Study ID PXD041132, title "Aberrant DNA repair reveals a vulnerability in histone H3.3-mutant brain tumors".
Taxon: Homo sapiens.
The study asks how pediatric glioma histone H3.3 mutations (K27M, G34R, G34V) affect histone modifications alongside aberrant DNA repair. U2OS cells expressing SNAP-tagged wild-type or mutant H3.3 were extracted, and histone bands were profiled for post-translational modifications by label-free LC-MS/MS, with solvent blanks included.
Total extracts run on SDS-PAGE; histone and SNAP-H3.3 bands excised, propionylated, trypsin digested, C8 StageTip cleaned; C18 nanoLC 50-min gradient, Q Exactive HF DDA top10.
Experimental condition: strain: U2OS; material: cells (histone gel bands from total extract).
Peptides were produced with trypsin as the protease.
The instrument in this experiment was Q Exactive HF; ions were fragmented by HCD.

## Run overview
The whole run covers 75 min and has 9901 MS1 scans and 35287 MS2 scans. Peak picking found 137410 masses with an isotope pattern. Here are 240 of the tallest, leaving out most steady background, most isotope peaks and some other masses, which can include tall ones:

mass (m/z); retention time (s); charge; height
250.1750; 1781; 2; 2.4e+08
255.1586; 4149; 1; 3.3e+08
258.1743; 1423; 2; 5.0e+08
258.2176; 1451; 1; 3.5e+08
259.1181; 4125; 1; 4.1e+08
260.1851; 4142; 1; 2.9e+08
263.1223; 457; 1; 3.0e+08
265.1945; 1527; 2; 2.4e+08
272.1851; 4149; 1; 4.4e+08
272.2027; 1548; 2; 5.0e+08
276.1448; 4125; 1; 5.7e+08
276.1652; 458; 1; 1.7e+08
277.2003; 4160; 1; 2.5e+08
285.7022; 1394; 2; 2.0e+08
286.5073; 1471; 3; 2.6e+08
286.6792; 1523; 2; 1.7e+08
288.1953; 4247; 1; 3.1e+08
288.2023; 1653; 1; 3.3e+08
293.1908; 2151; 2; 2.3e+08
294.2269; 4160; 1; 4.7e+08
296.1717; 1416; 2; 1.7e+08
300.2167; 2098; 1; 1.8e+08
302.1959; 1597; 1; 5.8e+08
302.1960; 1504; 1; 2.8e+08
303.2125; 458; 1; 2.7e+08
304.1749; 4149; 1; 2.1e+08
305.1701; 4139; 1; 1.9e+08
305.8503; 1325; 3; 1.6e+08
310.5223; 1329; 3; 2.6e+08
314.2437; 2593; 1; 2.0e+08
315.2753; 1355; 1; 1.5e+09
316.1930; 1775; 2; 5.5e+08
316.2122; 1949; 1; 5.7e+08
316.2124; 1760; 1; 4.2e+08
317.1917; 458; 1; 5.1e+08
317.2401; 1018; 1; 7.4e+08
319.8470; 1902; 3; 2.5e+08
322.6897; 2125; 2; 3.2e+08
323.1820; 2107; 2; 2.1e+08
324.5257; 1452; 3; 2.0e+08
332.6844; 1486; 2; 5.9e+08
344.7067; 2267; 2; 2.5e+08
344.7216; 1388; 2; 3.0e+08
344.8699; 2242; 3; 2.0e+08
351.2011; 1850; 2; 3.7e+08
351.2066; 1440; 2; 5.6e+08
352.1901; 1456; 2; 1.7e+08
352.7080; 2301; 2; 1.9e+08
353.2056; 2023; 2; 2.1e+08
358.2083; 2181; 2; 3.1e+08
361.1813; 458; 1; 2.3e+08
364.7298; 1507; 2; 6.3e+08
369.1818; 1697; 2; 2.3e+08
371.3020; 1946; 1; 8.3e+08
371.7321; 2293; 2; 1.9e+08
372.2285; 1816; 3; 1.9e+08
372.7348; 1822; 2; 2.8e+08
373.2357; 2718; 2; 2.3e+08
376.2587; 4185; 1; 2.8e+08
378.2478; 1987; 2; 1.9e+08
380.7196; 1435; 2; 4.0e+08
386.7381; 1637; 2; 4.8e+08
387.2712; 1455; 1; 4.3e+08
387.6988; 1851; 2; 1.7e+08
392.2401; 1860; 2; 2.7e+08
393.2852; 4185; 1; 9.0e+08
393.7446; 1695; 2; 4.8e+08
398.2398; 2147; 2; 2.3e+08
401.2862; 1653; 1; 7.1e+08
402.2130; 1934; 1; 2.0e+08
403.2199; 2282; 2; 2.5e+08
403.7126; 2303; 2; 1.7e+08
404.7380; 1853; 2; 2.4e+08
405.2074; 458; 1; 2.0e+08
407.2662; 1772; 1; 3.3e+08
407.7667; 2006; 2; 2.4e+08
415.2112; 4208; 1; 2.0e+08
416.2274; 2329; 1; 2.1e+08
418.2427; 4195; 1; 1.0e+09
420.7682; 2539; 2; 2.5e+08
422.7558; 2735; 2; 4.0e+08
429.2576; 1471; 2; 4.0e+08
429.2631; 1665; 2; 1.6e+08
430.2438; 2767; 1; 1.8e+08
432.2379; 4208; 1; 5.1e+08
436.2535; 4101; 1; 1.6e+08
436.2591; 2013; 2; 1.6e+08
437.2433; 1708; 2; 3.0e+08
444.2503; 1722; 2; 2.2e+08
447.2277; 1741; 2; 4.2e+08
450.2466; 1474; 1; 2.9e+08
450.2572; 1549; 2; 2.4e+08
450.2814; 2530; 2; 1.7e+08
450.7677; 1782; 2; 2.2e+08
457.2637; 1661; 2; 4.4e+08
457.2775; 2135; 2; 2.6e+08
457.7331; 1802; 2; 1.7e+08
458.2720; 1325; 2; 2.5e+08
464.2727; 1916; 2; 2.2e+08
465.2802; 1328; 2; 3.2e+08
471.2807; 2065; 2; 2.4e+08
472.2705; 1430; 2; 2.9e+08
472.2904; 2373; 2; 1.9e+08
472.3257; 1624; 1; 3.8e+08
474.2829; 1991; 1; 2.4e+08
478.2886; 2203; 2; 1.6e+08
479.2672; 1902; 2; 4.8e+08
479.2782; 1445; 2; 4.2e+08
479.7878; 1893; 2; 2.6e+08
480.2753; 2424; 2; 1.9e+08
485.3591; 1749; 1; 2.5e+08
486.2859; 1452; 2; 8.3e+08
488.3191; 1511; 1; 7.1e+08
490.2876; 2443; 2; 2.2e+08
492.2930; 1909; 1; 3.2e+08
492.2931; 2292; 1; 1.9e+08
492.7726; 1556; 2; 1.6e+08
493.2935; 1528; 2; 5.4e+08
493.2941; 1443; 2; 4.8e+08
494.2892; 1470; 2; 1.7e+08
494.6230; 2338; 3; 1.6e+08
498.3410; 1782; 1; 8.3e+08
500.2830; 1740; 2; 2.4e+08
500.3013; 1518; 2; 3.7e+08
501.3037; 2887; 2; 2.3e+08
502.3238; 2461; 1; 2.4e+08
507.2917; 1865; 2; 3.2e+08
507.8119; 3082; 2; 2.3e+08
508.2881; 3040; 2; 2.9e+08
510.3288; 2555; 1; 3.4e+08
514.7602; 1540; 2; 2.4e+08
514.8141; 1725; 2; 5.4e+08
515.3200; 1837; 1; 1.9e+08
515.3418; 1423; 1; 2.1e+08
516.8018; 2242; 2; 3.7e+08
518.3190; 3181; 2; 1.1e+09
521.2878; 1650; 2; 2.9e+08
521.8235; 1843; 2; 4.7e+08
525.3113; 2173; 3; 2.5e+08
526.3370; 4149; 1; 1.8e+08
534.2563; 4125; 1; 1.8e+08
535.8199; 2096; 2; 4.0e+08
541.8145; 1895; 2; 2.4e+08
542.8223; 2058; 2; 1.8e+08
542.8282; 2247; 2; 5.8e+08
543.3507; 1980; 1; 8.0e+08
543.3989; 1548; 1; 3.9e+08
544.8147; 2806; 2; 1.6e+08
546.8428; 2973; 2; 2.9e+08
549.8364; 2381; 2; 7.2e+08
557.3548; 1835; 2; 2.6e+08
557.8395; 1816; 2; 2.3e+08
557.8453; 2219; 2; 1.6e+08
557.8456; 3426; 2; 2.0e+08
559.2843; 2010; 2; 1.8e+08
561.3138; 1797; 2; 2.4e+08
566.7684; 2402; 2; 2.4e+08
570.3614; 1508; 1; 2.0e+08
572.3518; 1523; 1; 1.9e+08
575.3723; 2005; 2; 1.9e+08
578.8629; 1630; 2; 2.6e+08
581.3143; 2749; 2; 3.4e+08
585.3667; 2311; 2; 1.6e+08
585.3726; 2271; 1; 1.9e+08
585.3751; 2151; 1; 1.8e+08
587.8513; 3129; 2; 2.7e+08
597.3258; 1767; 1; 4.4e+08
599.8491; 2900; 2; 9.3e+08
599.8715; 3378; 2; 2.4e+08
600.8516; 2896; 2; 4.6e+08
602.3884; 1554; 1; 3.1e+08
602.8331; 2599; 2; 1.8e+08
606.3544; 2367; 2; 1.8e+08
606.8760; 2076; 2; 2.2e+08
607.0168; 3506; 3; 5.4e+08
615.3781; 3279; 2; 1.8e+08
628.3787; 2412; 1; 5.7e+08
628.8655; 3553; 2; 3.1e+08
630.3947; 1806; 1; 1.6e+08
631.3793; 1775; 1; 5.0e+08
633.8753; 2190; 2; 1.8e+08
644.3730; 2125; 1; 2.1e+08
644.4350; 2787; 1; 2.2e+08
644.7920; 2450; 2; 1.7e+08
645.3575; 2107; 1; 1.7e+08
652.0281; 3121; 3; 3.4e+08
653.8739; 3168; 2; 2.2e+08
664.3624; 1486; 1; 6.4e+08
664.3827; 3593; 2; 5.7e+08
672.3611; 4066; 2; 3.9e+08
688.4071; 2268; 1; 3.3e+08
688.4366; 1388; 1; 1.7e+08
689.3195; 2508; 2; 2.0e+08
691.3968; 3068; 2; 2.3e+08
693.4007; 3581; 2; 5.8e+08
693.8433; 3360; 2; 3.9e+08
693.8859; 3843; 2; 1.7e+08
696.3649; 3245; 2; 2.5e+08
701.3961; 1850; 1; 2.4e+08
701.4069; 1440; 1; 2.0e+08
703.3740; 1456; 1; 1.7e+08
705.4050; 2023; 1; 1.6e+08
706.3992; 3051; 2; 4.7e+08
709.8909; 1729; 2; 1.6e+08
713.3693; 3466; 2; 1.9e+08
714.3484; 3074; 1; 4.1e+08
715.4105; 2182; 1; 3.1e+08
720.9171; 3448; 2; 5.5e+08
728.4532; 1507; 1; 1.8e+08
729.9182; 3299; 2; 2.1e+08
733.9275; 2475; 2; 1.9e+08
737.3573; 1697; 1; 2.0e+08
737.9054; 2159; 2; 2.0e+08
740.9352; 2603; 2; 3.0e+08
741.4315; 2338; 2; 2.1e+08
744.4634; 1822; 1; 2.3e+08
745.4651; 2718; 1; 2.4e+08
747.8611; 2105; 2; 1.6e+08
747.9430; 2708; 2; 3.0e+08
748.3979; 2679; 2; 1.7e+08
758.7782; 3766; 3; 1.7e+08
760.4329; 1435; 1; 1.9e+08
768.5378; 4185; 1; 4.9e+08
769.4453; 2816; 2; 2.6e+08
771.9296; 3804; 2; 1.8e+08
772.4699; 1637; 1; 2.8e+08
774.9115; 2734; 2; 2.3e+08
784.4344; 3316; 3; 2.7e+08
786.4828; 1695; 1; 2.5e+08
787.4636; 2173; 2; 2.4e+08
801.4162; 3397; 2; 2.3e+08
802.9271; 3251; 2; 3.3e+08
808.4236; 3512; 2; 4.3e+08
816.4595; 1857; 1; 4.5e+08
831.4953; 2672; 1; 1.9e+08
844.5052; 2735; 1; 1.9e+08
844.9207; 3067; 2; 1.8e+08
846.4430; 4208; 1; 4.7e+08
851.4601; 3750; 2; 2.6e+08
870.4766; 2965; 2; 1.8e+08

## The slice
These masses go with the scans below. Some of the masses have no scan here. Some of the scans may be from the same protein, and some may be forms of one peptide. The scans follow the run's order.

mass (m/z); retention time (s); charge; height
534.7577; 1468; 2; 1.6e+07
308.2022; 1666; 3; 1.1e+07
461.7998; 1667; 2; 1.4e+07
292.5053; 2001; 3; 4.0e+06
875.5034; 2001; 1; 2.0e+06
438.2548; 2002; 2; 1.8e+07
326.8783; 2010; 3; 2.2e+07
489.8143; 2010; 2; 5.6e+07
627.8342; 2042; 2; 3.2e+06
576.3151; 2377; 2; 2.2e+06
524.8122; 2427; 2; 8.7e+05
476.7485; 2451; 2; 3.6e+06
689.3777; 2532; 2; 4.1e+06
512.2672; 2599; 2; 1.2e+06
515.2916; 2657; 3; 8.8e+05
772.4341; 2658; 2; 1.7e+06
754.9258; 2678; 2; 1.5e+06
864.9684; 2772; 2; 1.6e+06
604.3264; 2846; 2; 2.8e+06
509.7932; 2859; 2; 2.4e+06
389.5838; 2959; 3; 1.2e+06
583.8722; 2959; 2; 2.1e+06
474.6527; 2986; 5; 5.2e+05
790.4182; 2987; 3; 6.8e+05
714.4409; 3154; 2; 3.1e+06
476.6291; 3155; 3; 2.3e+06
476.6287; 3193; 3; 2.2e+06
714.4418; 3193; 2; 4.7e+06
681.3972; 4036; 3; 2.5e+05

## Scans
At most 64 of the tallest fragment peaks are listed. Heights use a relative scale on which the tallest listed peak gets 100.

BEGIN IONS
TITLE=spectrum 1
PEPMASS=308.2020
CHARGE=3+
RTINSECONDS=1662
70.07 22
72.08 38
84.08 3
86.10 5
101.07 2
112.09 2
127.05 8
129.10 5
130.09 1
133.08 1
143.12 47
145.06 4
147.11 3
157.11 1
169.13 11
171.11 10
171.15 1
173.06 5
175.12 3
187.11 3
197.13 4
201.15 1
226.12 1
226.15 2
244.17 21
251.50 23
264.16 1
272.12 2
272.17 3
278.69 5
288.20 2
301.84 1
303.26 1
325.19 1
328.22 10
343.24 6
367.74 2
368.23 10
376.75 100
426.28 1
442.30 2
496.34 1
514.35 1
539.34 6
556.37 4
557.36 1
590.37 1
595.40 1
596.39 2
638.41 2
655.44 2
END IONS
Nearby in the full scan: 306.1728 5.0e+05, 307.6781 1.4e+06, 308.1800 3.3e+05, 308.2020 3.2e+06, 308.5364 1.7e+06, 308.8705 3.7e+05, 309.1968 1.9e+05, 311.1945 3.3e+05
Identified fragments: 175.12 (y1 +R), 272.17 (y2 +P), 556.37 (y4 +KR), 278.69 (y4++), 655.44 (y5 +V), 328.22 (y5++), 376.75 (y6++ +P), 251.50 (y6+++), 426.28 (y7++ +V), 171.11 (b2 +AV), 157.11 (y1-H2O), 539.34 (y4-NH3), 638.41 (y5-NH3), 368.23 (y6-NH3++), 143.12 (a2), 169.13 (VP-CO internal), 197.13 (VP internal), 70.07 (immonium P), 72.08 (immonium V), 84.08 (immonium K-NH3), 112.09 (immonium R-NH3)
Possible sequences:
1. AVPVKRPR - firm, 99%
From: RNA-binding protein Raly (RALY, Q9UKM9)

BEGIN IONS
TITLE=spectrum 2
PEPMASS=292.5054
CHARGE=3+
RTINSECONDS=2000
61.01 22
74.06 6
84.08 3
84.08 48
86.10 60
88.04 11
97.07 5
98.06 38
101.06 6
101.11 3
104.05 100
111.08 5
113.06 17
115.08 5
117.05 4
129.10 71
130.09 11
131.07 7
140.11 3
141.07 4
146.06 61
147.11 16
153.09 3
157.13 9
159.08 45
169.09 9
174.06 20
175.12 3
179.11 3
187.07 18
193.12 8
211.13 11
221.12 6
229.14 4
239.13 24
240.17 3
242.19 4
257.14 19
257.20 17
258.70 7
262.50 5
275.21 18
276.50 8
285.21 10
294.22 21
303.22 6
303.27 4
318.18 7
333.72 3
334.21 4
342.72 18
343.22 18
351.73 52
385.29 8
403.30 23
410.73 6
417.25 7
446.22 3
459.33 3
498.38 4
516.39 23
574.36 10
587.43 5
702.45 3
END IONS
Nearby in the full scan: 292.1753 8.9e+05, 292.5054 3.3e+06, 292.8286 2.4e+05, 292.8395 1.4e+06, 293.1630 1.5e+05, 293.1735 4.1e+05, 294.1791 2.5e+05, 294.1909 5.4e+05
Identified fragments: 147.11 (y1 +K), 74.06 (y1++), 275.21 (y2 +K), 403.30 (y3 +K), 516.39 (y4 +I), 258.70 (y4++), 587.43 (y5 +A), 294.22 (y5++), 702.45 (y6 +D), 351.73 (y6++), 174.06 (b1 +[+42.0106]-M), 129.10 (y1-H2O), 130.09 (y1-NH3), 257.20 (y2-H2O), 385.29 (y3-H2O), 498.38 (y4-H2O), 342.72 (y6-H2O++), 343.22 (y6-NH3++), 146.06 (a1), 159.08 (DA-CO internal), 187.07 (DA internal), 242.19 (IK internal), 84.08 (immonium K-NH3), 86.10 (immonium L/I), 88.04 (immonium D), 101.11 (immonium K), 104.05 (immonium M)
Possible sequences:
1. [+42.0106]-MDAIKKK - firm, 99%
From: Tropomyosin alpha-1 chain (TPM1, P09493) (or a close relative)

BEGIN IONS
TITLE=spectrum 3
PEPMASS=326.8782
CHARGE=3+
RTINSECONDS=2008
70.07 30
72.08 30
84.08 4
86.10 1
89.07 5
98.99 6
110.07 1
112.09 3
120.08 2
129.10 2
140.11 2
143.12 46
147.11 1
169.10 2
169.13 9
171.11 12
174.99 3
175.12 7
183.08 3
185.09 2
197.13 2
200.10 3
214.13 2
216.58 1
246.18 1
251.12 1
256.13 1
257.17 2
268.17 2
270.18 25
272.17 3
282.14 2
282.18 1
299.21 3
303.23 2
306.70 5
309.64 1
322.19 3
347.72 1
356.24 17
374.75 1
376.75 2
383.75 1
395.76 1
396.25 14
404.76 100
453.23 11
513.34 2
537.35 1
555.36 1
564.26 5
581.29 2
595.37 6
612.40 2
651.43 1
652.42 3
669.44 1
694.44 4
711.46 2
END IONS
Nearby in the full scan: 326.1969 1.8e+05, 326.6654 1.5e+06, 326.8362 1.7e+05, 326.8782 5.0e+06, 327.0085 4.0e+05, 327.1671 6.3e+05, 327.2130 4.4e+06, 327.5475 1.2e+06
Compared with scan 1, this peptide measures about 56.03 Da heavier. Recurring here: that scan's b2, y1 and y2. Moved by the same mass, divided by the ion's charge: that scan's y4 to 612.40, y4++ to 306.70, y5 to 711.46, y5++ to 356.24, y6++ to 404.76.
Identified fragments: 175.12 (y1 +R), 272.17 (y2 +P), 612.40 (y4 +K[+56.0262]R), 306.70 (y4++), 711.46 (y5 +V), 356.24 (y5++), 404.76 (y6++ +P), 270.18 (y6+++), 171.11 (b2 +AV), 268.17 (b3 +P), 595.37 (y4-NH3), 694.44 (y5-NH3), 347.72 (y5-NH3++), 396.25 (y6-NH3++), 143.12 (a2), 169.13 (VP-CO internal), 197.13 (VP internal), 537.35 (PVK[+56.0262]R internal), 70.07 (immonium P), 72.08 (immonium V), 112.09 (immonium R-NH3)
Possible sequences:
1. AVPVK[+56.0262]RPR - good, 90%
From: RNA-binding protein Raly (RALY, Q9UKM9)

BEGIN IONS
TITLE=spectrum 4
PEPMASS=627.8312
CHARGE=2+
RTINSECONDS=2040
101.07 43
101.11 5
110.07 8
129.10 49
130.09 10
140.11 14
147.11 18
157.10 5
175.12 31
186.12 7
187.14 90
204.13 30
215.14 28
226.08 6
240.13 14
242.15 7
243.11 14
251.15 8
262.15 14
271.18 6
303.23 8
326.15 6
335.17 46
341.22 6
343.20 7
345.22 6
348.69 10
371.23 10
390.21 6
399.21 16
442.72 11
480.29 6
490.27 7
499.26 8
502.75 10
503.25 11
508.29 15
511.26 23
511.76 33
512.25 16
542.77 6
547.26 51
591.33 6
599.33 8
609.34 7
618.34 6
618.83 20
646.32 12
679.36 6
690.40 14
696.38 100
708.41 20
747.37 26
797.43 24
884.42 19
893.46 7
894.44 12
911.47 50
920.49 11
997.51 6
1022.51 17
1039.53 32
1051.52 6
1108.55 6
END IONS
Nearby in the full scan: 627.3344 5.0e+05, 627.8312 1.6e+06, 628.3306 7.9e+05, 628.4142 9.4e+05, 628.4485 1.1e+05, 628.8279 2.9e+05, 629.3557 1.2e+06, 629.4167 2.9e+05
Identified fragments: 147.11 (y1 +K), 204.13 (y2 +G), 335.17 (y3 +M), 547.26 (y5 +PD), 646.32 (y6 +V), 747.37 (y7 +T), 884.42 (y8 +H), 442.72 (y8++), 997.51 (y9 +I), 499.26 (y9++), 371.23 (b3 +KEI), 508.29 (b4 +H), 609.34 (b5 +T), 708.41 (b6 +V), 920.49 (b8 +PD), 1051.52 (b9 +M), 1108.55 (b10 +G), 129.10 (y1-H2O), 130.09 (y1-NH3), 186.12 (y2-H2O), 240.13 (b2-H2O), 591.33 (b5-H2O), 690.40 (b6-H2O), 101.11 (a1), 480.29 (a4), 618.83 (precursor-H2O++), 110.07 (immonium H)
Possible sequences:
1. KEIHTVPDMGK - firm, 99%
From: Serine/threonine-protein phosphatase 2A activator (PTPA, Q15257)

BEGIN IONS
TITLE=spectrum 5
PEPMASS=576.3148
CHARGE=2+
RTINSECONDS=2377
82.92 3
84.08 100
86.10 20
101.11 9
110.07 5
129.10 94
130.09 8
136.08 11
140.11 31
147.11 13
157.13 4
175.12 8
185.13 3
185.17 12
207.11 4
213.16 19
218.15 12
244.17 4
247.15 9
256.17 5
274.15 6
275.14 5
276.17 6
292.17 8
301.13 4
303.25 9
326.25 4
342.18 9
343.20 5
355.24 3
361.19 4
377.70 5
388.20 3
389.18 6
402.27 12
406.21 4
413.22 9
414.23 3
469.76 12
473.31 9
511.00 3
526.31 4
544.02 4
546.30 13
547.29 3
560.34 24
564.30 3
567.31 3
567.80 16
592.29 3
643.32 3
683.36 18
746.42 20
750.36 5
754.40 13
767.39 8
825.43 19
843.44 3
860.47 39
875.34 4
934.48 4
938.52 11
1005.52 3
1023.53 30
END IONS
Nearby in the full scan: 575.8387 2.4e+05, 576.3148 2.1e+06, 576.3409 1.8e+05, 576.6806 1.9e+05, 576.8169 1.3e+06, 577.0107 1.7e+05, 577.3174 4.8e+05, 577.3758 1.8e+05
Identified fragments: 147.11 (y1 +K), 218.15 (y2 +A), 402.27 (y3 +K[+56.0262]), 473.31 (y4 +A), 560.34 (y5 +S), 746.42 (y6 +W), 860.47 (y7 +N), 1023.53 (y8 +Y), 292.17 (b2 +KY), 406.21 (b3 +N), 592.29 (b4 +W), 750.36 (b6 +SA), 934.48 (b7 +K[+56.0262]), 1005.52 (b8 +A), 129.10 (y1-H2O), 130.09 (y1-NH3), 843.44 (y7-NH3), 274.15 (b2-H2O), 275.14 (b2-NH3), 388.20 (b3-H2O), 389.18 (b3-NH3), 101.11 (a1), 564.30 (a4), 567.31 (precursor-H2O++), 567.80 (precursor-NH3++), 343.20 (SAK[+56.0262] internal), 414.23 (SAK[+56.0262]A internal), 84.08 (immonium K-NH3), 136.08 (immonium Y)
Possible sequences:
1. KYNWSAK[+56.0262]AK - good, 90%
From: Large ribosomal subunit protein eL37 (RPL37, P61927)

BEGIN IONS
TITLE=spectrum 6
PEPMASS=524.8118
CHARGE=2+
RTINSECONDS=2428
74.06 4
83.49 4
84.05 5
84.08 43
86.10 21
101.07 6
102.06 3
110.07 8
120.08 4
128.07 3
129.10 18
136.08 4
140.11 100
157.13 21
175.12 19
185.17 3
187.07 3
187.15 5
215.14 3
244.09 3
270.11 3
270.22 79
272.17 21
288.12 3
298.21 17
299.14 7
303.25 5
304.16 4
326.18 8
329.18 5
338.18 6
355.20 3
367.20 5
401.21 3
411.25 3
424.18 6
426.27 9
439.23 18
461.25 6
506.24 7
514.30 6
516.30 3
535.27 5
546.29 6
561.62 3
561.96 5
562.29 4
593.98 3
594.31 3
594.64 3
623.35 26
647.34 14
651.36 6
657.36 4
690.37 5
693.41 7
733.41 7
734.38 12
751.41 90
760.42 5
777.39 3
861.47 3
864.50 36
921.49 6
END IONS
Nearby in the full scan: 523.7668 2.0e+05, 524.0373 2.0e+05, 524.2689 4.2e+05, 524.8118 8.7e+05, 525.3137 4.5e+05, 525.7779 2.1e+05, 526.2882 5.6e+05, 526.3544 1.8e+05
Identified fragments: 175.12 (y1 +R), 338.18 (y2 +Y), 439.23 (y3 +T), 623.35 (y4 +K[+56.0262]), 751.41 (y5 +Q), 864.50 (y6 +L), 298.21 (b2 +K[+56.0262]L), 426.27 (b3 +Q), 734.38 (y5-NH3), 367.20 (y5-H2O++), 157.13 (a1), 270.22 (a2), 516.30 (precursor-NH3++), 74.06 (immonium T), 84.05 (immonium Q-NH3), 86.10 (immonium L/I), 101.07 (immonium Q), 136.08 (immonium Y)
Possible sequences:
1. K[+56.0262]LQK[+56.0262]TYR - good, 90%
From: Serine/threonine-protein phosphatase 2A activator (PTPA, Q15257)

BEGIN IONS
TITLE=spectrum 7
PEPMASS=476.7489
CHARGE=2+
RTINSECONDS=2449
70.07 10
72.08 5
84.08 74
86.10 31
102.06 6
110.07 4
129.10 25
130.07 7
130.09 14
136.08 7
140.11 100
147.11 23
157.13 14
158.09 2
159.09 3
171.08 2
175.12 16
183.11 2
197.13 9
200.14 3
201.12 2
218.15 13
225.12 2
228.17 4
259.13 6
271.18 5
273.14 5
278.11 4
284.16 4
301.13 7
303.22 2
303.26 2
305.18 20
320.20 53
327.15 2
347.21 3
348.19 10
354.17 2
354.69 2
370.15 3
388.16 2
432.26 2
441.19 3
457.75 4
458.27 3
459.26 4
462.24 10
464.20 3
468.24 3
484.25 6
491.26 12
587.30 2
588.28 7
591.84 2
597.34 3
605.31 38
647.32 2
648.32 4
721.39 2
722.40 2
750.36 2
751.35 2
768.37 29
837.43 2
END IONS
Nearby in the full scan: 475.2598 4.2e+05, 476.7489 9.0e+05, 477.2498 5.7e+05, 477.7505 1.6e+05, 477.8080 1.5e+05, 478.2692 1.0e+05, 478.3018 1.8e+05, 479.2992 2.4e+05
Identified fragments: 147.11 (y1 +K), 218.15 (y2 +A), 305.18 (y3 +S), 491.26 (y4 +W), 605.31 (y5 +N), 768.37 (y6 +Y), 348.19 (b2 +K[+56.0262]Y), 462.24 (b3 +N), 648.32 (b4 +W), 129.10 (y1-H2O), 130.09 (y1-NH3), 200.14 (y2-H2O), 201.12 (y2-NH3), 587.30 (y5-H2O), 588.28 (y5-NH3), 750.36 (y6-H2O), 157.13 (a1), 320.20 (a2), 468.24 (precursor-NH3++), 273.14 (NW-CO internal), 278.11 (YN internal), 301.13 (NW internal), 370.15 (NWS-H2O internal), 388.16 (NWS internal), 464.20 (YNW internal), 84.08 (immonium K-NH3), 136.08 (immonium Y), 159.09 (immonium W)
Possible sequences:
1. K[+56.0262]YNWSAK - good, 90%
From: Large ribosomal subunit protein eL37 (RPL37, P61927)

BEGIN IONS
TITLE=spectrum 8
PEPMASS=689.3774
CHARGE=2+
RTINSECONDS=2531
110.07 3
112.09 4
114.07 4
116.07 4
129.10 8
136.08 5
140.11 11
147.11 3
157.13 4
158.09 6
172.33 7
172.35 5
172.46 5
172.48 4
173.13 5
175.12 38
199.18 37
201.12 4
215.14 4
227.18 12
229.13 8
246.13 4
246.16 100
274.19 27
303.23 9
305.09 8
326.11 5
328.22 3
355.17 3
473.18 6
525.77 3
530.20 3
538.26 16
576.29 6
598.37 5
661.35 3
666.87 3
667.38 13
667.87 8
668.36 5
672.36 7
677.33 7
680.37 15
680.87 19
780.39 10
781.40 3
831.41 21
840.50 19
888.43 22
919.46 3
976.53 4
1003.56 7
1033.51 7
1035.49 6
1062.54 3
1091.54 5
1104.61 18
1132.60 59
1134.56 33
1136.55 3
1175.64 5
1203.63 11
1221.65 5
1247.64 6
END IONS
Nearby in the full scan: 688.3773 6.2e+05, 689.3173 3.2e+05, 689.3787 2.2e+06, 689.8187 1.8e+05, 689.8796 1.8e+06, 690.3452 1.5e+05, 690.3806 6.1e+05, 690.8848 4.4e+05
Identified fragments: 175.12 (y1 +R), 246.16 (y2 +A), 538.26 (y4 +YE), 780.39 (y6 +LE), 525.77 (y8++ +NR), 576.29 (y9++ +T), 227.18 (b2 +II), 328.22 (b3 +T), 598.37 (b5 +NR), 840.50 (b7 +LE), 1003.56 (b8 +Y), 1132.60 (b9 +E), 1203.63 (b10 +A), 158.09 (y1-NH3), 229.13 (y2-NH3), 919.46 (y7-NH3), 1033.51 (y8-NH3), 1134.56 (y9-NH3), 1247.64 (y10-NH3), 199.18 (a2), 1104.61 (a9), 1175.64 (a10), 680.37 (precursor-H2O++), 680.87 (precursor-NH3++), 215.14 (IT internal), 112.09 (immonium R-NH3), 136.08 (immonium Y)
Possible sequences:
1. IITNRLEYEAR - firm, 99%
From: Ethanolamine-phosphate cytidylyltransferase (PCYT2, Q99447)

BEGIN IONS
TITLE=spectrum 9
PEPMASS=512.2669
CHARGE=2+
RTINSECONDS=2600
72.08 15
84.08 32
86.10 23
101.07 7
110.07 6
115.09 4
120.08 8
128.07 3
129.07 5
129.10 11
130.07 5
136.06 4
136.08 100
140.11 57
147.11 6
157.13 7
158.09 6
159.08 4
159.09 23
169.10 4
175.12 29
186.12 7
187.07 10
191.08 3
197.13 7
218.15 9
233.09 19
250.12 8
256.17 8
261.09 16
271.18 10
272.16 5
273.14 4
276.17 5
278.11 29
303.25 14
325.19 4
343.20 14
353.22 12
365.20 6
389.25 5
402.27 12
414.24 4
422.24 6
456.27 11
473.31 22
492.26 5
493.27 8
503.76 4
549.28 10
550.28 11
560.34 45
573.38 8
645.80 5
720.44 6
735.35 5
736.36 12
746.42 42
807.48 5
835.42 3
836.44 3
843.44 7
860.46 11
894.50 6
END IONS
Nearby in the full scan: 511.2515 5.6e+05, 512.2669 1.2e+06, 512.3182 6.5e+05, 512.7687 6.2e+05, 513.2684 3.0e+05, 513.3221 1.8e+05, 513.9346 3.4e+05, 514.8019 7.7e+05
Relative to scan 5, this peptide measures about 128.10 Da lighter. Recurring here: that scan's y1, y2, y3, y4, y5, y6 and y7. Moved by the same mass: that scan's b3 to 278.11 (b2 here).
Identified fragments: 147.11 (y1 +K), 218.15 (y2 +A), 402.27 (y3 +K[+56.0262]), 473.31 (y4 +A), 560.34 (y5 +S), 746.42 (y6 +W), 860.46 (y7 +N), 278.11 (b2 +YN), 129.10 (y1-H2O), 272.16 (y5-NH3++), 365.20 (y6-NH3++), 843.44 (y7-NH3), 261.09 (b2-NH3), 250.12 (a2), 503.76 (precursor-NH3++), 159.08 (SA internal), 256.17 (AK[+56.0262] internal), 325.19 (SAK[+56.0262]-H2O internal), 343.20 (SAK[+56.0262] internal), 414.24 (SAK[+56.0262]A internal), 84.08 (immonium K-NH3), 136.08 (immonium Y), 159.09 (immonium W)
Possible sequences:
1. YNWSAK[+56.0262]AK - good, 90%
From: Large ribosomal subunit protein eL37 (RPL37, P61927)

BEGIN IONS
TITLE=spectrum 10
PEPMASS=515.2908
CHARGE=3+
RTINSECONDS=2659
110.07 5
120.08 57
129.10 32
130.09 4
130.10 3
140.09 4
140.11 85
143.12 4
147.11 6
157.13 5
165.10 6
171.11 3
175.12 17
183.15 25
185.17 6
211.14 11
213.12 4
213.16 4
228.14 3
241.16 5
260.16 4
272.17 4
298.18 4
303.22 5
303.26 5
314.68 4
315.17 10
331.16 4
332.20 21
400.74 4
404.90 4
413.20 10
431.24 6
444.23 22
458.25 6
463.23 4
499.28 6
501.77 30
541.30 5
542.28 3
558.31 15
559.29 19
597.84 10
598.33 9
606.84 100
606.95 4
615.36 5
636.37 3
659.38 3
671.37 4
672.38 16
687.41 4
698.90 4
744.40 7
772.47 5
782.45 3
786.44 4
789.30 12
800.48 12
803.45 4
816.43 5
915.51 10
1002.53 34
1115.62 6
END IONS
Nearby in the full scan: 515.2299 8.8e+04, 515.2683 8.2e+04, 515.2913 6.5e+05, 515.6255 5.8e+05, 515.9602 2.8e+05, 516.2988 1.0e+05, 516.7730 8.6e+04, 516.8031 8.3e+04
Identified fragments: 175.12 (y1 +R), 431.24 (y3 +QQ), 559.29 (y4 +Q), 672.38 (y5 +I), 800.48 (y6 +K), 400.74 (y6++), 915.51 (y7 +D), 458.25 (y7++), 1002.53 (y8 +S), 501.77 (y8++), 1115.62 (y9 +L), 558.31 (y9++), 606.84 (y10++ +P), 404.90 (y10+++), 698.90 (y11++ +K[+56.0262]), 332.20 (b2 +FK[+56.0262]), 744.40 (b6), 597.84 (y10-H2O++), 598.33 (y10-NH3++), 315.17 (b2-NH3), 183.15 (PL-CO internal), 211.14 (PL internal), 298.18 (PLS internal), 331.16 (SDK internal), 413.20 (PLSD internal), 541.30 (PLSDK internal), 120.08 (immonium F)
Possible sequences:
1. FK[+56.0262]PLSDKIQQQR - good, 90%
From: Replication factor C subunit 4 (RFC4, P35249)

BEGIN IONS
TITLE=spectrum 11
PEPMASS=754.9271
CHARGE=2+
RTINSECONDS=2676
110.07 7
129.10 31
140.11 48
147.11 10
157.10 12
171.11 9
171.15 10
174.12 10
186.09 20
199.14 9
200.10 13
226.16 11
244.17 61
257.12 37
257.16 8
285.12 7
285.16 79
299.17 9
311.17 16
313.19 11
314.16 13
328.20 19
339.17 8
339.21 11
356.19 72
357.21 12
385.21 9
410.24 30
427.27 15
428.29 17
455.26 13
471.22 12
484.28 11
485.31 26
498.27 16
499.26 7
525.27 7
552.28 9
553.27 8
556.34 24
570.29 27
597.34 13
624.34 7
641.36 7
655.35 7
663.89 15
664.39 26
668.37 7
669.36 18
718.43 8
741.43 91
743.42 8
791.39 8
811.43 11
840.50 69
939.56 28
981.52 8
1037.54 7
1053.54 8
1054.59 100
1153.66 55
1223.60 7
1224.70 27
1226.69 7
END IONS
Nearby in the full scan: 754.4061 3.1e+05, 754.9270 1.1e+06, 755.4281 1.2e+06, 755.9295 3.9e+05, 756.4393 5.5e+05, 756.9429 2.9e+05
Identified fragments: 147.11 (y1 +K), 244.17 (y2 +P), 428.29 (y3 +K[+56.0262]), 485.31 (y4 +G), 556.34 (y5 +A), 741.43 (y7 +GQ), 840.50 (y8 +V), 939.56 (y9 +V), 1054.59 (y10 +D), 1153.66 (y11 +V), 1224.70 (y12 +A), 157.10 (b2 +VG), 285.16 (b3 +Q), 356.19 (b4 +A), 455.26 (b5 +V), 570.29 (b6 +D), 669.36 (b7 +V), 226.16 (y2-H2O), 668.37 (y13-NH3++), 339.17 (b4-NH3), 552.28 (b6-H2O), 553.27 (b6-NH3), 624.34 (b13-H2O++), 129.10 (a2), 257.16 (a3), 328.20 (a4), 427.27 (a5), 641.36 (a7), 171.11 (AV internal), 171.15 (VV-CO internal), 186.09 (GQ internal), 199.14 (VV internal), 200.10 (QA internal), 257.12 (GQA internal), 299.17 (QAV internal), 313.19 (AGK[+56.0262] internal), 385.21 (AVDV internal), 410.24 (AGK[+56.0262]P internal)
Possible sequences:
1. VGQAVDVVGQAGK[+56.0262]PK - good, 90%
From: 26S proteasome non-ATPase regulatory subunit 2 (PSMD2, Q13200)

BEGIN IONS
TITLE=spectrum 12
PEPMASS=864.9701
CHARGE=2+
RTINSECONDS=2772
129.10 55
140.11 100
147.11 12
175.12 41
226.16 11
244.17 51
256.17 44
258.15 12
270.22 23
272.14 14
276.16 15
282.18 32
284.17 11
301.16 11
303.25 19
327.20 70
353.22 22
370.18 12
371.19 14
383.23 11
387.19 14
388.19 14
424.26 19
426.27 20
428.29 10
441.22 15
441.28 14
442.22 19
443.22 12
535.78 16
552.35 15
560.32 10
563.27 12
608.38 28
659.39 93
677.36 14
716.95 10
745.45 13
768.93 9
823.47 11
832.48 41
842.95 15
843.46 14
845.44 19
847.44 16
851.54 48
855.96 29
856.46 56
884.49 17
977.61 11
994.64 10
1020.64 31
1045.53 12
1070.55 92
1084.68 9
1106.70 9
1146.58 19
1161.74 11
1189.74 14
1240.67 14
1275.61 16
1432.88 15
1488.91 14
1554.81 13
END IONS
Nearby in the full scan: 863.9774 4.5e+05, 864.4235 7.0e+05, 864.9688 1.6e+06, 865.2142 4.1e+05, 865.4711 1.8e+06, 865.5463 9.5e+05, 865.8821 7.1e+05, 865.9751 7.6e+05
Identified fragments: 175.12 (y1 +R), 560.32 (y5), 659.39 (y6 +V), 845.44 (y8 +AD), 1045.53 (y10 +AE), 1146.58 (y11 +T), 1275.61 (y12 +E), 884.49 (b7), 1070.55 (b9 +AD), 535.78 (b9++), 1240.67 (b11 +VA), 1554.81 (b14 +SLN), 272.14 (y2-NH3), 270.22 (a2), 855.96 (precursor-H2O++), 856.46 (precursor-NH3++), 258.15 (VAS internal)
Possible sequences:
1. K[+56.0262]LRETAEADVASLNR - fair, 65%
From: a variant or close relative of Tropomyosin alpha-1 chain (TPM1, P09493), if the peptide is right

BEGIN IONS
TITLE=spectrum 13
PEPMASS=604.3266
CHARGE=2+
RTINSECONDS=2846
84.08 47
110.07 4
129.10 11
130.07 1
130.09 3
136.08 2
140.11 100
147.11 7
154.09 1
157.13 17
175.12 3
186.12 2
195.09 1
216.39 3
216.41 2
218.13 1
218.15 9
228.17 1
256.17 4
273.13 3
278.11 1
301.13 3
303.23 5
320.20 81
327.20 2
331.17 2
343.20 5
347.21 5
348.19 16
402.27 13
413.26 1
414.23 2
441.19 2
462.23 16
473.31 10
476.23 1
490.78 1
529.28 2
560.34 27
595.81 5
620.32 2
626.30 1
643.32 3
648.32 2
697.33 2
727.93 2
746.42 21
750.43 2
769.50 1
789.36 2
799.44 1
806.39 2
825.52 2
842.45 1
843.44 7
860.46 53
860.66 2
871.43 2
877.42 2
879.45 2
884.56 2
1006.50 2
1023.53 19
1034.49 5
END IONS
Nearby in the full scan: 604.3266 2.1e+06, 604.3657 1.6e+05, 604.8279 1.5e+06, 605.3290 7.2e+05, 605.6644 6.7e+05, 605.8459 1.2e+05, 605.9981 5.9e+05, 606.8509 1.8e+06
Relative to scan 5, this peptide measures about 56.02 Da heavier. Shared peaks include that scan's y1, y2, y3, y4, y5, y6, y7 and y8. Moved by the same mass: scan 5's b2 to 348.19, b3 to 462.23, b4 to 648.32, b6 to 806.39.
Identified fragments: 147.11 (y1 +K), 218.15 (y2 +A), 402.27 (y3 +K[+56.0262]), 473.31 (y4 +A), 560.34 (y5 +S), 746.42 (y6 +W), 860.46 (y7 +N), 1023.53 (y8 +Y), 348.19 (b2 +K[+56.0262]Y), 462.23 (b3 +N), 648.32 (b4 +W), 806.39 (b6 +SA), 129.10 (y1-H2O), 130.09 (y1-NH3), 842.45 (y7-H2O), 843.44 (y7-NH3), 1006.50 (y8-NH3), 331.17 (b2-NH3), 789.36 (b6-NH3), 157.13 (a1), 320.20 (a2), 620.32 (a4), 595.81 (precursor-NH3++), 228.17 (AK[+56.0262]-CO internal), 256.17 (AK[+56.0262] internal), 273.13 (NW-CO internal), 278.11 (YN internal), 301.13 (NW internal), 327.20 (AK[+56.0262]A internal), 343.20 (SAK[+56.0262] internal), 414.23 (SAK[+56.0262]A internal), 529.28 (WSAK[+56.0262] internal), 84.08 (immonium K-NH3), 136.08 (immonium Y)
Possible sequences:
1. K[+56.0262]YNWSAK[+56.0262]AK - good, 90%
From: Large ribosomal subunit protein eL37 (RPL37, P61927)

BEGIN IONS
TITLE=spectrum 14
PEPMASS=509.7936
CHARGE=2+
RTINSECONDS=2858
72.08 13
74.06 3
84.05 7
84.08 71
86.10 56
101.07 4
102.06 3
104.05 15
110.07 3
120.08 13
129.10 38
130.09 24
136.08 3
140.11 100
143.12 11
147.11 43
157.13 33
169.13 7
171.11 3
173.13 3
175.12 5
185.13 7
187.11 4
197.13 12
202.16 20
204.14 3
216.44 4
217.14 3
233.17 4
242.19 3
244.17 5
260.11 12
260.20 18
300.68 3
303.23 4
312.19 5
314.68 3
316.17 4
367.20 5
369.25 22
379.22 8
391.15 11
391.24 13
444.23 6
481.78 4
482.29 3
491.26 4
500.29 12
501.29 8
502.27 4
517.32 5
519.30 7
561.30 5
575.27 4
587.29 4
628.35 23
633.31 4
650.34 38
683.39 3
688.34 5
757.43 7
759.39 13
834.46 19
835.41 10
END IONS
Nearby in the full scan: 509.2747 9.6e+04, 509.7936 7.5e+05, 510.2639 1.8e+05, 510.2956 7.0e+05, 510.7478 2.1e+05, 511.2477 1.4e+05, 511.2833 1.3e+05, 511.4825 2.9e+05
Identified fragments: 147.11 (y1 +K), 260.20 (y2 +L), 391.24 (y3 +M), 519.30 (y4 +Q), 650.34 (y5 +M), 834.46 (y6 +K[+56.0262]), 185.13 (b1 +[+56.0262]-K), 369.25 (b2 +K[+56.0262]), 500.29 (b3 +M), 628.35 (b4 +Q), 314.68 (b4++), 759.39 (b5 +M), 129.10 (y1-H2O), 130.09 (y1-NH3), 242.19 (y2-H2O), 502.27 (y4-NH3), 633.31 (y5-NH3), 157.13 (a1), 501.29 (precursor-NH3++), 260.11 (MQ internal), 316.17 (K[+56.0262]M internal), 391.15 (MQM internal), 444.23 (K[+56.0262]MQ internal), 575.27 (K[+56.0262]MQM internal), 84.05 (immonium Q-NH3), 84.08 (immonium K-NH3), 86.10 (immonium L/I), 101.07 (immonium Q), 104.05 (immonium M)
Possible sequences:
1. [+56.0262]-KK[+56.0262]MQMLK - fair, 65%
2. K[+56.0262]K[+56.0262]MQMLK - speculative, 25%
Same sequence; the site is what is uncertain.
From: Tropomyosin alpha-1 chain (TPM1, P09493) (or a close relative)

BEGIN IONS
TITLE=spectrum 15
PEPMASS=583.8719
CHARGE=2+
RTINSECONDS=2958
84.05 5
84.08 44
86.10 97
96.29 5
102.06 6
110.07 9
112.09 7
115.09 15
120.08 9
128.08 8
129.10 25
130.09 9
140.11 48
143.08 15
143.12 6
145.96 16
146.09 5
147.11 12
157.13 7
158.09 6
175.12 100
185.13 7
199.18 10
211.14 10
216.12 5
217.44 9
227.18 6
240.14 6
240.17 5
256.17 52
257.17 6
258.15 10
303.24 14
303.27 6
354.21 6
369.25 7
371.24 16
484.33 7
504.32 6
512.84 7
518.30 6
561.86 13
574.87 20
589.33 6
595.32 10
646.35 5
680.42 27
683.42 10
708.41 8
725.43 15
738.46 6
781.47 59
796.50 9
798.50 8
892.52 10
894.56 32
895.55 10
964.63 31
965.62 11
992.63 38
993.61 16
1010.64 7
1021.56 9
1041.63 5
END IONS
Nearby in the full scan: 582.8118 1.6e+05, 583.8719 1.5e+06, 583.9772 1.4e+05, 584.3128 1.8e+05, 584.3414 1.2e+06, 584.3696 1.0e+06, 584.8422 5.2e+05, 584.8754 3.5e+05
Identified fragments: 175.12 (y1 +R), 371.24 (y3 +PV), 484.33 (y4 +L), 798.50 (y7 +TGR), 512.84 (y9++ +LL), 143.08 (b2 +AA), 256.17 (b3 +L), 369.25 (b4 +L), 683.42 (b7 +TGR), 796.50 (b8 +L), 992.63 (b10 +PV), 158.09 (y1-NH3), 257.17 (y2-NH3), 354.21 (y3-NH3), 680.42 (y6-NH3), 781.47 (y7-NH3), 894.56 (y8-NH3), 504.32 (y9-NH3++), 115.09 (a2), 964.63 (a10), 574.87 (precursor-H2O++), 157.13 (AL-CO internal), 185.13 (AL internal), 199.18 (LL-CO internal), 211.14 (LP internal), 227.18 (LL internal), 86.10 (immonium L/I), 112.09 (immonium R-NH3)
Possible sequences:
1. AALLTGRLPVR - firm, 99%
From: Arylsulfatase A (ARSA, P15289)

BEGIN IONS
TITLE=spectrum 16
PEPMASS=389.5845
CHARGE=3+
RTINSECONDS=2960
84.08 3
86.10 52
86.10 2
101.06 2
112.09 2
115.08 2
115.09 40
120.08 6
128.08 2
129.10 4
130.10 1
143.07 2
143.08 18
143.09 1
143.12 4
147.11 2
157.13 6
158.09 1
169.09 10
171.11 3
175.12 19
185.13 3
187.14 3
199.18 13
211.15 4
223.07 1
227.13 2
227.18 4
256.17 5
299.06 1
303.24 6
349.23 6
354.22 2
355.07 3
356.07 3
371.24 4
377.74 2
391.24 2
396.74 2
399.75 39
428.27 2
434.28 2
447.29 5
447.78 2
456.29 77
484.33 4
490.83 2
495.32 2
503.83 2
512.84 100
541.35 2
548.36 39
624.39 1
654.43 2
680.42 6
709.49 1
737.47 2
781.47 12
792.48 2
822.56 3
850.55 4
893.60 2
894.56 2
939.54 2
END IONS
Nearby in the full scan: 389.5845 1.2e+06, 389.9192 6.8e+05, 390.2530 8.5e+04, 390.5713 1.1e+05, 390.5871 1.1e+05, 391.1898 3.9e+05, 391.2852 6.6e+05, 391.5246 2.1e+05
Same neutral mass as scan 15, in a different charge state and at about the same time. The peaks in common include that scan's b2, b3, y1, y3, y4 and y9++.
Identified fragments: 175.12 (y1 +R), 371.24 (y3 +PV), 484.33 (y4 +L), 349.23 (y6++ +GR), 399.75 (y7++ +T), 456.29 (y8++ +L), 512.84 (y9++ +L), 548.36 (y10++ +A), 143.08 (b2 +AA), 256.17 (b3 +L), 447.29 (b9++), 158.09 (y1-NH3), 354.22 (y3-NH3), 680.42 (y6-NH3), 781.47 (y7-NH3), 391.24 (y7-NH3++), 894.56 (y8-NH3), 447.78 (y8-NH3++), 503.83 (y9-H2O++), 115.09 (a2), 157.13 (AL-CO internal), 185.13 (AL internal), 199.18 (LL-CO internal), 211.15 (LP internal), 227.18 (LL internal), 86.10 (immonium L/I), 112.09 (immonium R-NH3)
Possible sequences:
1. AALLTGRLPVR - firm, 99%
From: Arylsulfatase A (ARSA, P15289)

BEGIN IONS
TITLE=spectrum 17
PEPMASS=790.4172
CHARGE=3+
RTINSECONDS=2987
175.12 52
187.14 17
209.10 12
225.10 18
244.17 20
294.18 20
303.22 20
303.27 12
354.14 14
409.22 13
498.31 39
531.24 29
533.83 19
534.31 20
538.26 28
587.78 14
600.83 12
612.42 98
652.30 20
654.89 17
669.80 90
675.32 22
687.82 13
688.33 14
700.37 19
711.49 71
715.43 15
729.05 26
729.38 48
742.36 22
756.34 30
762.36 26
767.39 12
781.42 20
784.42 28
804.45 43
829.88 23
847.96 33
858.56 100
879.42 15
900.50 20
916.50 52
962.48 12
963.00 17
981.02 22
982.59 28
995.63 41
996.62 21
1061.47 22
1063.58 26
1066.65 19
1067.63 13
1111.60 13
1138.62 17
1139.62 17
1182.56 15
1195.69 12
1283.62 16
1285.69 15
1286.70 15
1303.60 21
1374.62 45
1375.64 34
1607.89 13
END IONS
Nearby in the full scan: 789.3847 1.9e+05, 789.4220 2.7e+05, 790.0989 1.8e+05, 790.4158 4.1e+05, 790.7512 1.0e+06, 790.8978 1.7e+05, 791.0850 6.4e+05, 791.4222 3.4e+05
Identified fragments: 175.12 (y1 +R), 612.42 (y5), 711.49 (y6 +V), 858.56 (y7 +F), 995.63 (y8 +H), 498.31 (y8++), 1066.65 (y9 +A), 533.83 (y9++), 1195.69 (y10 +E), 654.89 (y11++ +L), 1607.89 (y14 +PSD), 804.45 (y14++), 847.96 (y15++ +S), 916.50 (y16++ +H), 981.02 (y17++ +E), 729.05 (y19+++ +SH), 409.22 (b4), 538.26 (b5 +E), 675.32 (b6 +H), 762.36 (b7 +S), 1061.47 (b10 +PSD), 531.24 (b10++), 587.78 (b11++ +L), 1303.60 (b12 +E), 652.30 (b12++), 1374.62 (b13 +A), 687.82 (b13++), 756.34 (b14++ +H), 829.88 (b15++ +F), 879.42 (b16++ +V), 244.17 (a3), 784.42 (precursor-H2O+++), 209.10 (AH internal), 225.10 (SH internal), 354.14 (SHE internal), 688.33 (b13++ iso1), 729.38 (y19+++ iso1)
Possible sequences:
1. AISHEHSPSDLEAHFVPLVKR - firm, 99%
From: Serine/threonine-protein phosphatase 2A 65 kDa regulatory subunit A alpha isoform (PPP2R1A, P30153)

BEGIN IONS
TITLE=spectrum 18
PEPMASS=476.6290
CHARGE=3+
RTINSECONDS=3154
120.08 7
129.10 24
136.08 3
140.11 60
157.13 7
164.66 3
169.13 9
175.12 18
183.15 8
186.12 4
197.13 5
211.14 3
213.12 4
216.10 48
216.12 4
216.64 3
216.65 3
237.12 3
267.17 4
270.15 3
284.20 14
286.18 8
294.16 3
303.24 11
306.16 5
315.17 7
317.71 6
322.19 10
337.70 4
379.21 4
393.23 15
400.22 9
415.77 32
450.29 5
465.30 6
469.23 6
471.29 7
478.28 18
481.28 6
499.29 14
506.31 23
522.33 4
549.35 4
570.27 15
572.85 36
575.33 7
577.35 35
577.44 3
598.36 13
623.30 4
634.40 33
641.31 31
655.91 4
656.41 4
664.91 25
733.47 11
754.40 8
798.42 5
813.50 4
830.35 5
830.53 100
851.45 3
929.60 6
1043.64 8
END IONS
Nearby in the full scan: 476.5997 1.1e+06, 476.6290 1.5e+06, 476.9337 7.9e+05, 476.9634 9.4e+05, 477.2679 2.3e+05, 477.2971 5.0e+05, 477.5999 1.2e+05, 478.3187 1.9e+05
Identified fragments: 175.12 (y1 +R), 393.23 (y3 +FA), 506.31 (y4 +L), 634.40 (y5 +K), 317.71 (y5++), 733.47 (y6 +V), 830.53 (y7 +P), 415.77 (y7++), 929.60 (y8 +V), 465.30 (y8++), 1043.64 (y9 +N), 522.33 (y9++), 572.85 (y10++ +T), 664.91 (y11++ +K[+56.0262]), 284.20 (b2 +VK[+56.0262]), 499.29 (b4 +TN), 598.36 (b5 +V), 813.50 (y7-NH3), 655.91 (y11-H2O++), 267.17 (b2-NH3), 481.28 (b4-H2O), 471.29 (a4), 169.13 (VP-CO internal), 197.13 (VP internal), 216.10 (TN internal), 286.18 (K[+56.0262]T internal), 315.17 (TNV internal), 400.22 (K[+56.0262]TN internal), 120.08 (immonium F), 656.41 (y11-H2O++ iso1)
Possible sequences:
1. VK[+56.0262]TNVPVKLFAR - good, 90%
From: RNA-binding protein Raly (RALY, Q9UKM9)

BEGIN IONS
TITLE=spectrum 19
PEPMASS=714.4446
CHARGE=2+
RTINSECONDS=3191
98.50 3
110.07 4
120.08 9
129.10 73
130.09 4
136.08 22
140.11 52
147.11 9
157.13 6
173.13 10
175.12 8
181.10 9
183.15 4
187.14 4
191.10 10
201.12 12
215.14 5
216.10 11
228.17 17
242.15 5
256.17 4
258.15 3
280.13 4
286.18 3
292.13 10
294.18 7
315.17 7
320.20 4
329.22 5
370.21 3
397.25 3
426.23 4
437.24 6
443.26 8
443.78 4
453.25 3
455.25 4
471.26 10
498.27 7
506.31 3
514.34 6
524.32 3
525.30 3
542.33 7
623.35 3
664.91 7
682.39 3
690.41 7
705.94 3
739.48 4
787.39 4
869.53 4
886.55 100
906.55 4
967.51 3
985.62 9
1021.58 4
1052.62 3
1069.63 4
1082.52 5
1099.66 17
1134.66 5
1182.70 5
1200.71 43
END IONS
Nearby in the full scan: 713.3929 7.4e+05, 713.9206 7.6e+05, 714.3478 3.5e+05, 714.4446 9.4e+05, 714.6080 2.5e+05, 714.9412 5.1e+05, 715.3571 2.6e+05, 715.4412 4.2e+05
The same neutral mass as scan 18, at another charge. A modification may sit on another residue here, which would move the fragments between the two sites. The peaks in common include that scan's y1, y4 and y11++.
Identified fragments: 175.12 (y1 +R), 506.31 (y4 +LFA), 886.55 (y7 +PVK[+56.0262]), 443.78 (y7++), 985.62 (y8 +V), 1099.66 (y9 +N), 1200.71 (y10 +T), 664.91 (y11++ +K), 228.17 (b2 +VK), 329.22 (b3 +T), 443.26 (b4 +N), 542.33 (b5 +V), 320.20 (b6++ +P), 869.53 (y7-NH3), 426.23 (b4-NH3), 524.32 (b5-H2O), 525.30 (b5-NH3), 514.34 (a5), 216.10 (TN internal), 315.17 (TNV internal), 120.08 (immonium F)
Possible sequences:
1. VKTNVPVK[+56.0262]LFAR - good, 85%
From: RNA-binding protein Raly (RALY, Q9UKM9)

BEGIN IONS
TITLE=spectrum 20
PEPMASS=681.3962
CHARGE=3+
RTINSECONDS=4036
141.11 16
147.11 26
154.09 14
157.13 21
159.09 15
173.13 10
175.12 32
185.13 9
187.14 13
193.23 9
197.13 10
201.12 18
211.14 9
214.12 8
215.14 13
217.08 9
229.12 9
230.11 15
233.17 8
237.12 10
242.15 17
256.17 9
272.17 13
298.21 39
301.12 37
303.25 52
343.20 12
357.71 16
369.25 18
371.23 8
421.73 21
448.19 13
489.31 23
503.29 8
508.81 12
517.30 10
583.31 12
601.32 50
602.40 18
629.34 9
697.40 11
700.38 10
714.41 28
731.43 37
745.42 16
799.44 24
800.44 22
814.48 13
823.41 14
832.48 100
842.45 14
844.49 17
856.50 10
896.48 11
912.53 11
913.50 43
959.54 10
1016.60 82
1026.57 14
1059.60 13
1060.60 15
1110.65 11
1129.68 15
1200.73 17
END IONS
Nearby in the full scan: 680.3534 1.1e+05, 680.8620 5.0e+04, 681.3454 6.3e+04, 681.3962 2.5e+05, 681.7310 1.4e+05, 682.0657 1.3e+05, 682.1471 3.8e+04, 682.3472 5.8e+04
Identified fragments: 147.11 (y1 +K), 489.31 (y4 +TQI), 602.40 (y5 +L), 731.43 (y6 +E), 832.48 (y7 +T), 1016.60 (y8 +K[+56.0262]), 508.81 (y8++), 1129.68 (y9 +I), 1200.73 (y10 +A), 298.21 (b2 +LK[+56.0262]), 601.32 (b5 +SSE), 714.41 (b6 +L), 357.71 (b6++), 842.45 (b7 +Q), 421.73 (b7++), 913.50 (b8 +A), 1026.57 (b9 +I), 371.23 (y3-NH3), 814.48 (y7-H2O), 583.31 (b5-H2O), 896.48 (b8-NH3), 157.13 (AI-CO internal), 185.13 (AI internal), 187.14 (LT-CO internal), 197.13 (LT-H2O internal), 215.14 (LT internal), 217.08 (SE internal), 230.11 (TQ internal), 242.15 (LQ internal), 343.20 (LTQ internal), 369.25 (AIK[+56.0262] internal)
Possible sequences:
1. LK[+56.0262]SSELQAIK[+56.0262]TELTQIK - fair, 75%
From: RNA-binding protein Raly (RALY, Q9UKM9), if the peptide is right

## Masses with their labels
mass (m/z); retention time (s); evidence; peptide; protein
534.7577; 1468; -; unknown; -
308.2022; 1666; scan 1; AVPVKRPR; RALY
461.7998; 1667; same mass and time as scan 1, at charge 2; AVPVKRPR; RALY
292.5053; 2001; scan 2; [+42.0106]-MDAIKKK; TPM1 (or a close relative)
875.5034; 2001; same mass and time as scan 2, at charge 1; [+42.0106]-MDAIKKK; TPM1 (or a close relative)
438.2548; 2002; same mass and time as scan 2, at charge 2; [+42.0106]-MDAIKKK; TPM1 (or a close relative)
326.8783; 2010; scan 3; AVPVK[+56.0262]RPR; RALY
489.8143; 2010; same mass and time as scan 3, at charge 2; AVPVK[+56.0262]RPR; RALY
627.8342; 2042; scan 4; KEIHTVPDMGK; PTPA
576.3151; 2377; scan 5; KYNWSAK[+56.0262]AK; RPL37
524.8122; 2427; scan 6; K[+56.0262]LQK[+56.0262]TYR; PTPA
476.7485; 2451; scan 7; K[+56.0262]YNWSAK; RPL37
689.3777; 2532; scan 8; IITNRLEYEAR; PCYT2
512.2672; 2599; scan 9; YNWSAK[+56.0262]AK; RPL37
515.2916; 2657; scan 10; FK[+56.0262]PLSDKIQQQR; RFC4
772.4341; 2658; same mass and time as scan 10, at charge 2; FK[+56.0262]PLSDKIQQQR; RFC4
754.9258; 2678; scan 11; VGQAVDVVGQAGK[+56.0262]PK; PSMD2
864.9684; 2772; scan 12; K[+56.0262]LRETAEADVASLNR (uncertain); a variant or close relative of TPM1, if the peptide is right
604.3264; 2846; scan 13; K[+56.0262]YNWSAK[+56.0262]AK; RPL37
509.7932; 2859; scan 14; [+56.0262]-KK[+56.0262]MQMLK (site uncertain); TPM1 (or a close relative)
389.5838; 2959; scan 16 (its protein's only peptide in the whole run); AALLTGRLPVR; ARSA (rests on one peptide)
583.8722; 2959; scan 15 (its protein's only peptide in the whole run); AALLTGRLPVR; ARSA (rests on one peptide)
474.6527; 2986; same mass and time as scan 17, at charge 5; AISHEHSPSDLEAHFVPLVKR; PPP2R1A
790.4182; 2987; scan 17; AISHEHSPSDLEAHFVPLVKR; PPP2R1A
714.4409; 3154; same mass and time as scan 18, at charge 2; VK[+56.0262]TNVPVKLFAR; RALY
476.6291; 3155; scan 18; VK[+56.0262]TNVPVKLFAR; RALY
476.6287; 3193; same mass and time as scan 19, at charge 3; VKTNVPVK[+56.0262]LFAR; RALY
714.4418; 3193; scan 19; VKTNVPVK[+56.0262]LFAR; RALY
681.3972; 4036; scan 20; LK[+56.0262]SSELQAIK[+56.0262]TELTQIK (uncertain); RALY, if the peptide is right

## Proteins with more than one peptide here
- Scans 1, 3, 18 and 19: 2 peptides of RNA-binding protein Raly (RALY, Q9UKM9). These scans cover residues 142-149 and 158-169 of its 306 residues. Scan 20 may belong here too.
- Scans 2 and 14: 2 peptides of Tropomyosin alpha-1 chain (TPM1, P09493). These scans cover residues 1-12 of its 284 residues. Each could also come from a close relative. Scan 12 may belong here too.
- Scans 4 and 6: 2 peptides of Serine/threonine-protein phosphatase 2A activator (PTPA, Q15257). These scans cover residues 28-38 and 229-235 of its 358 residues.
- Scans 5, 7, 9 and 13: 3 peptides of Large ribosomal subunit protein eL37 (RPL37, P61927). These scans cover residues 46-54 of its 97 residues.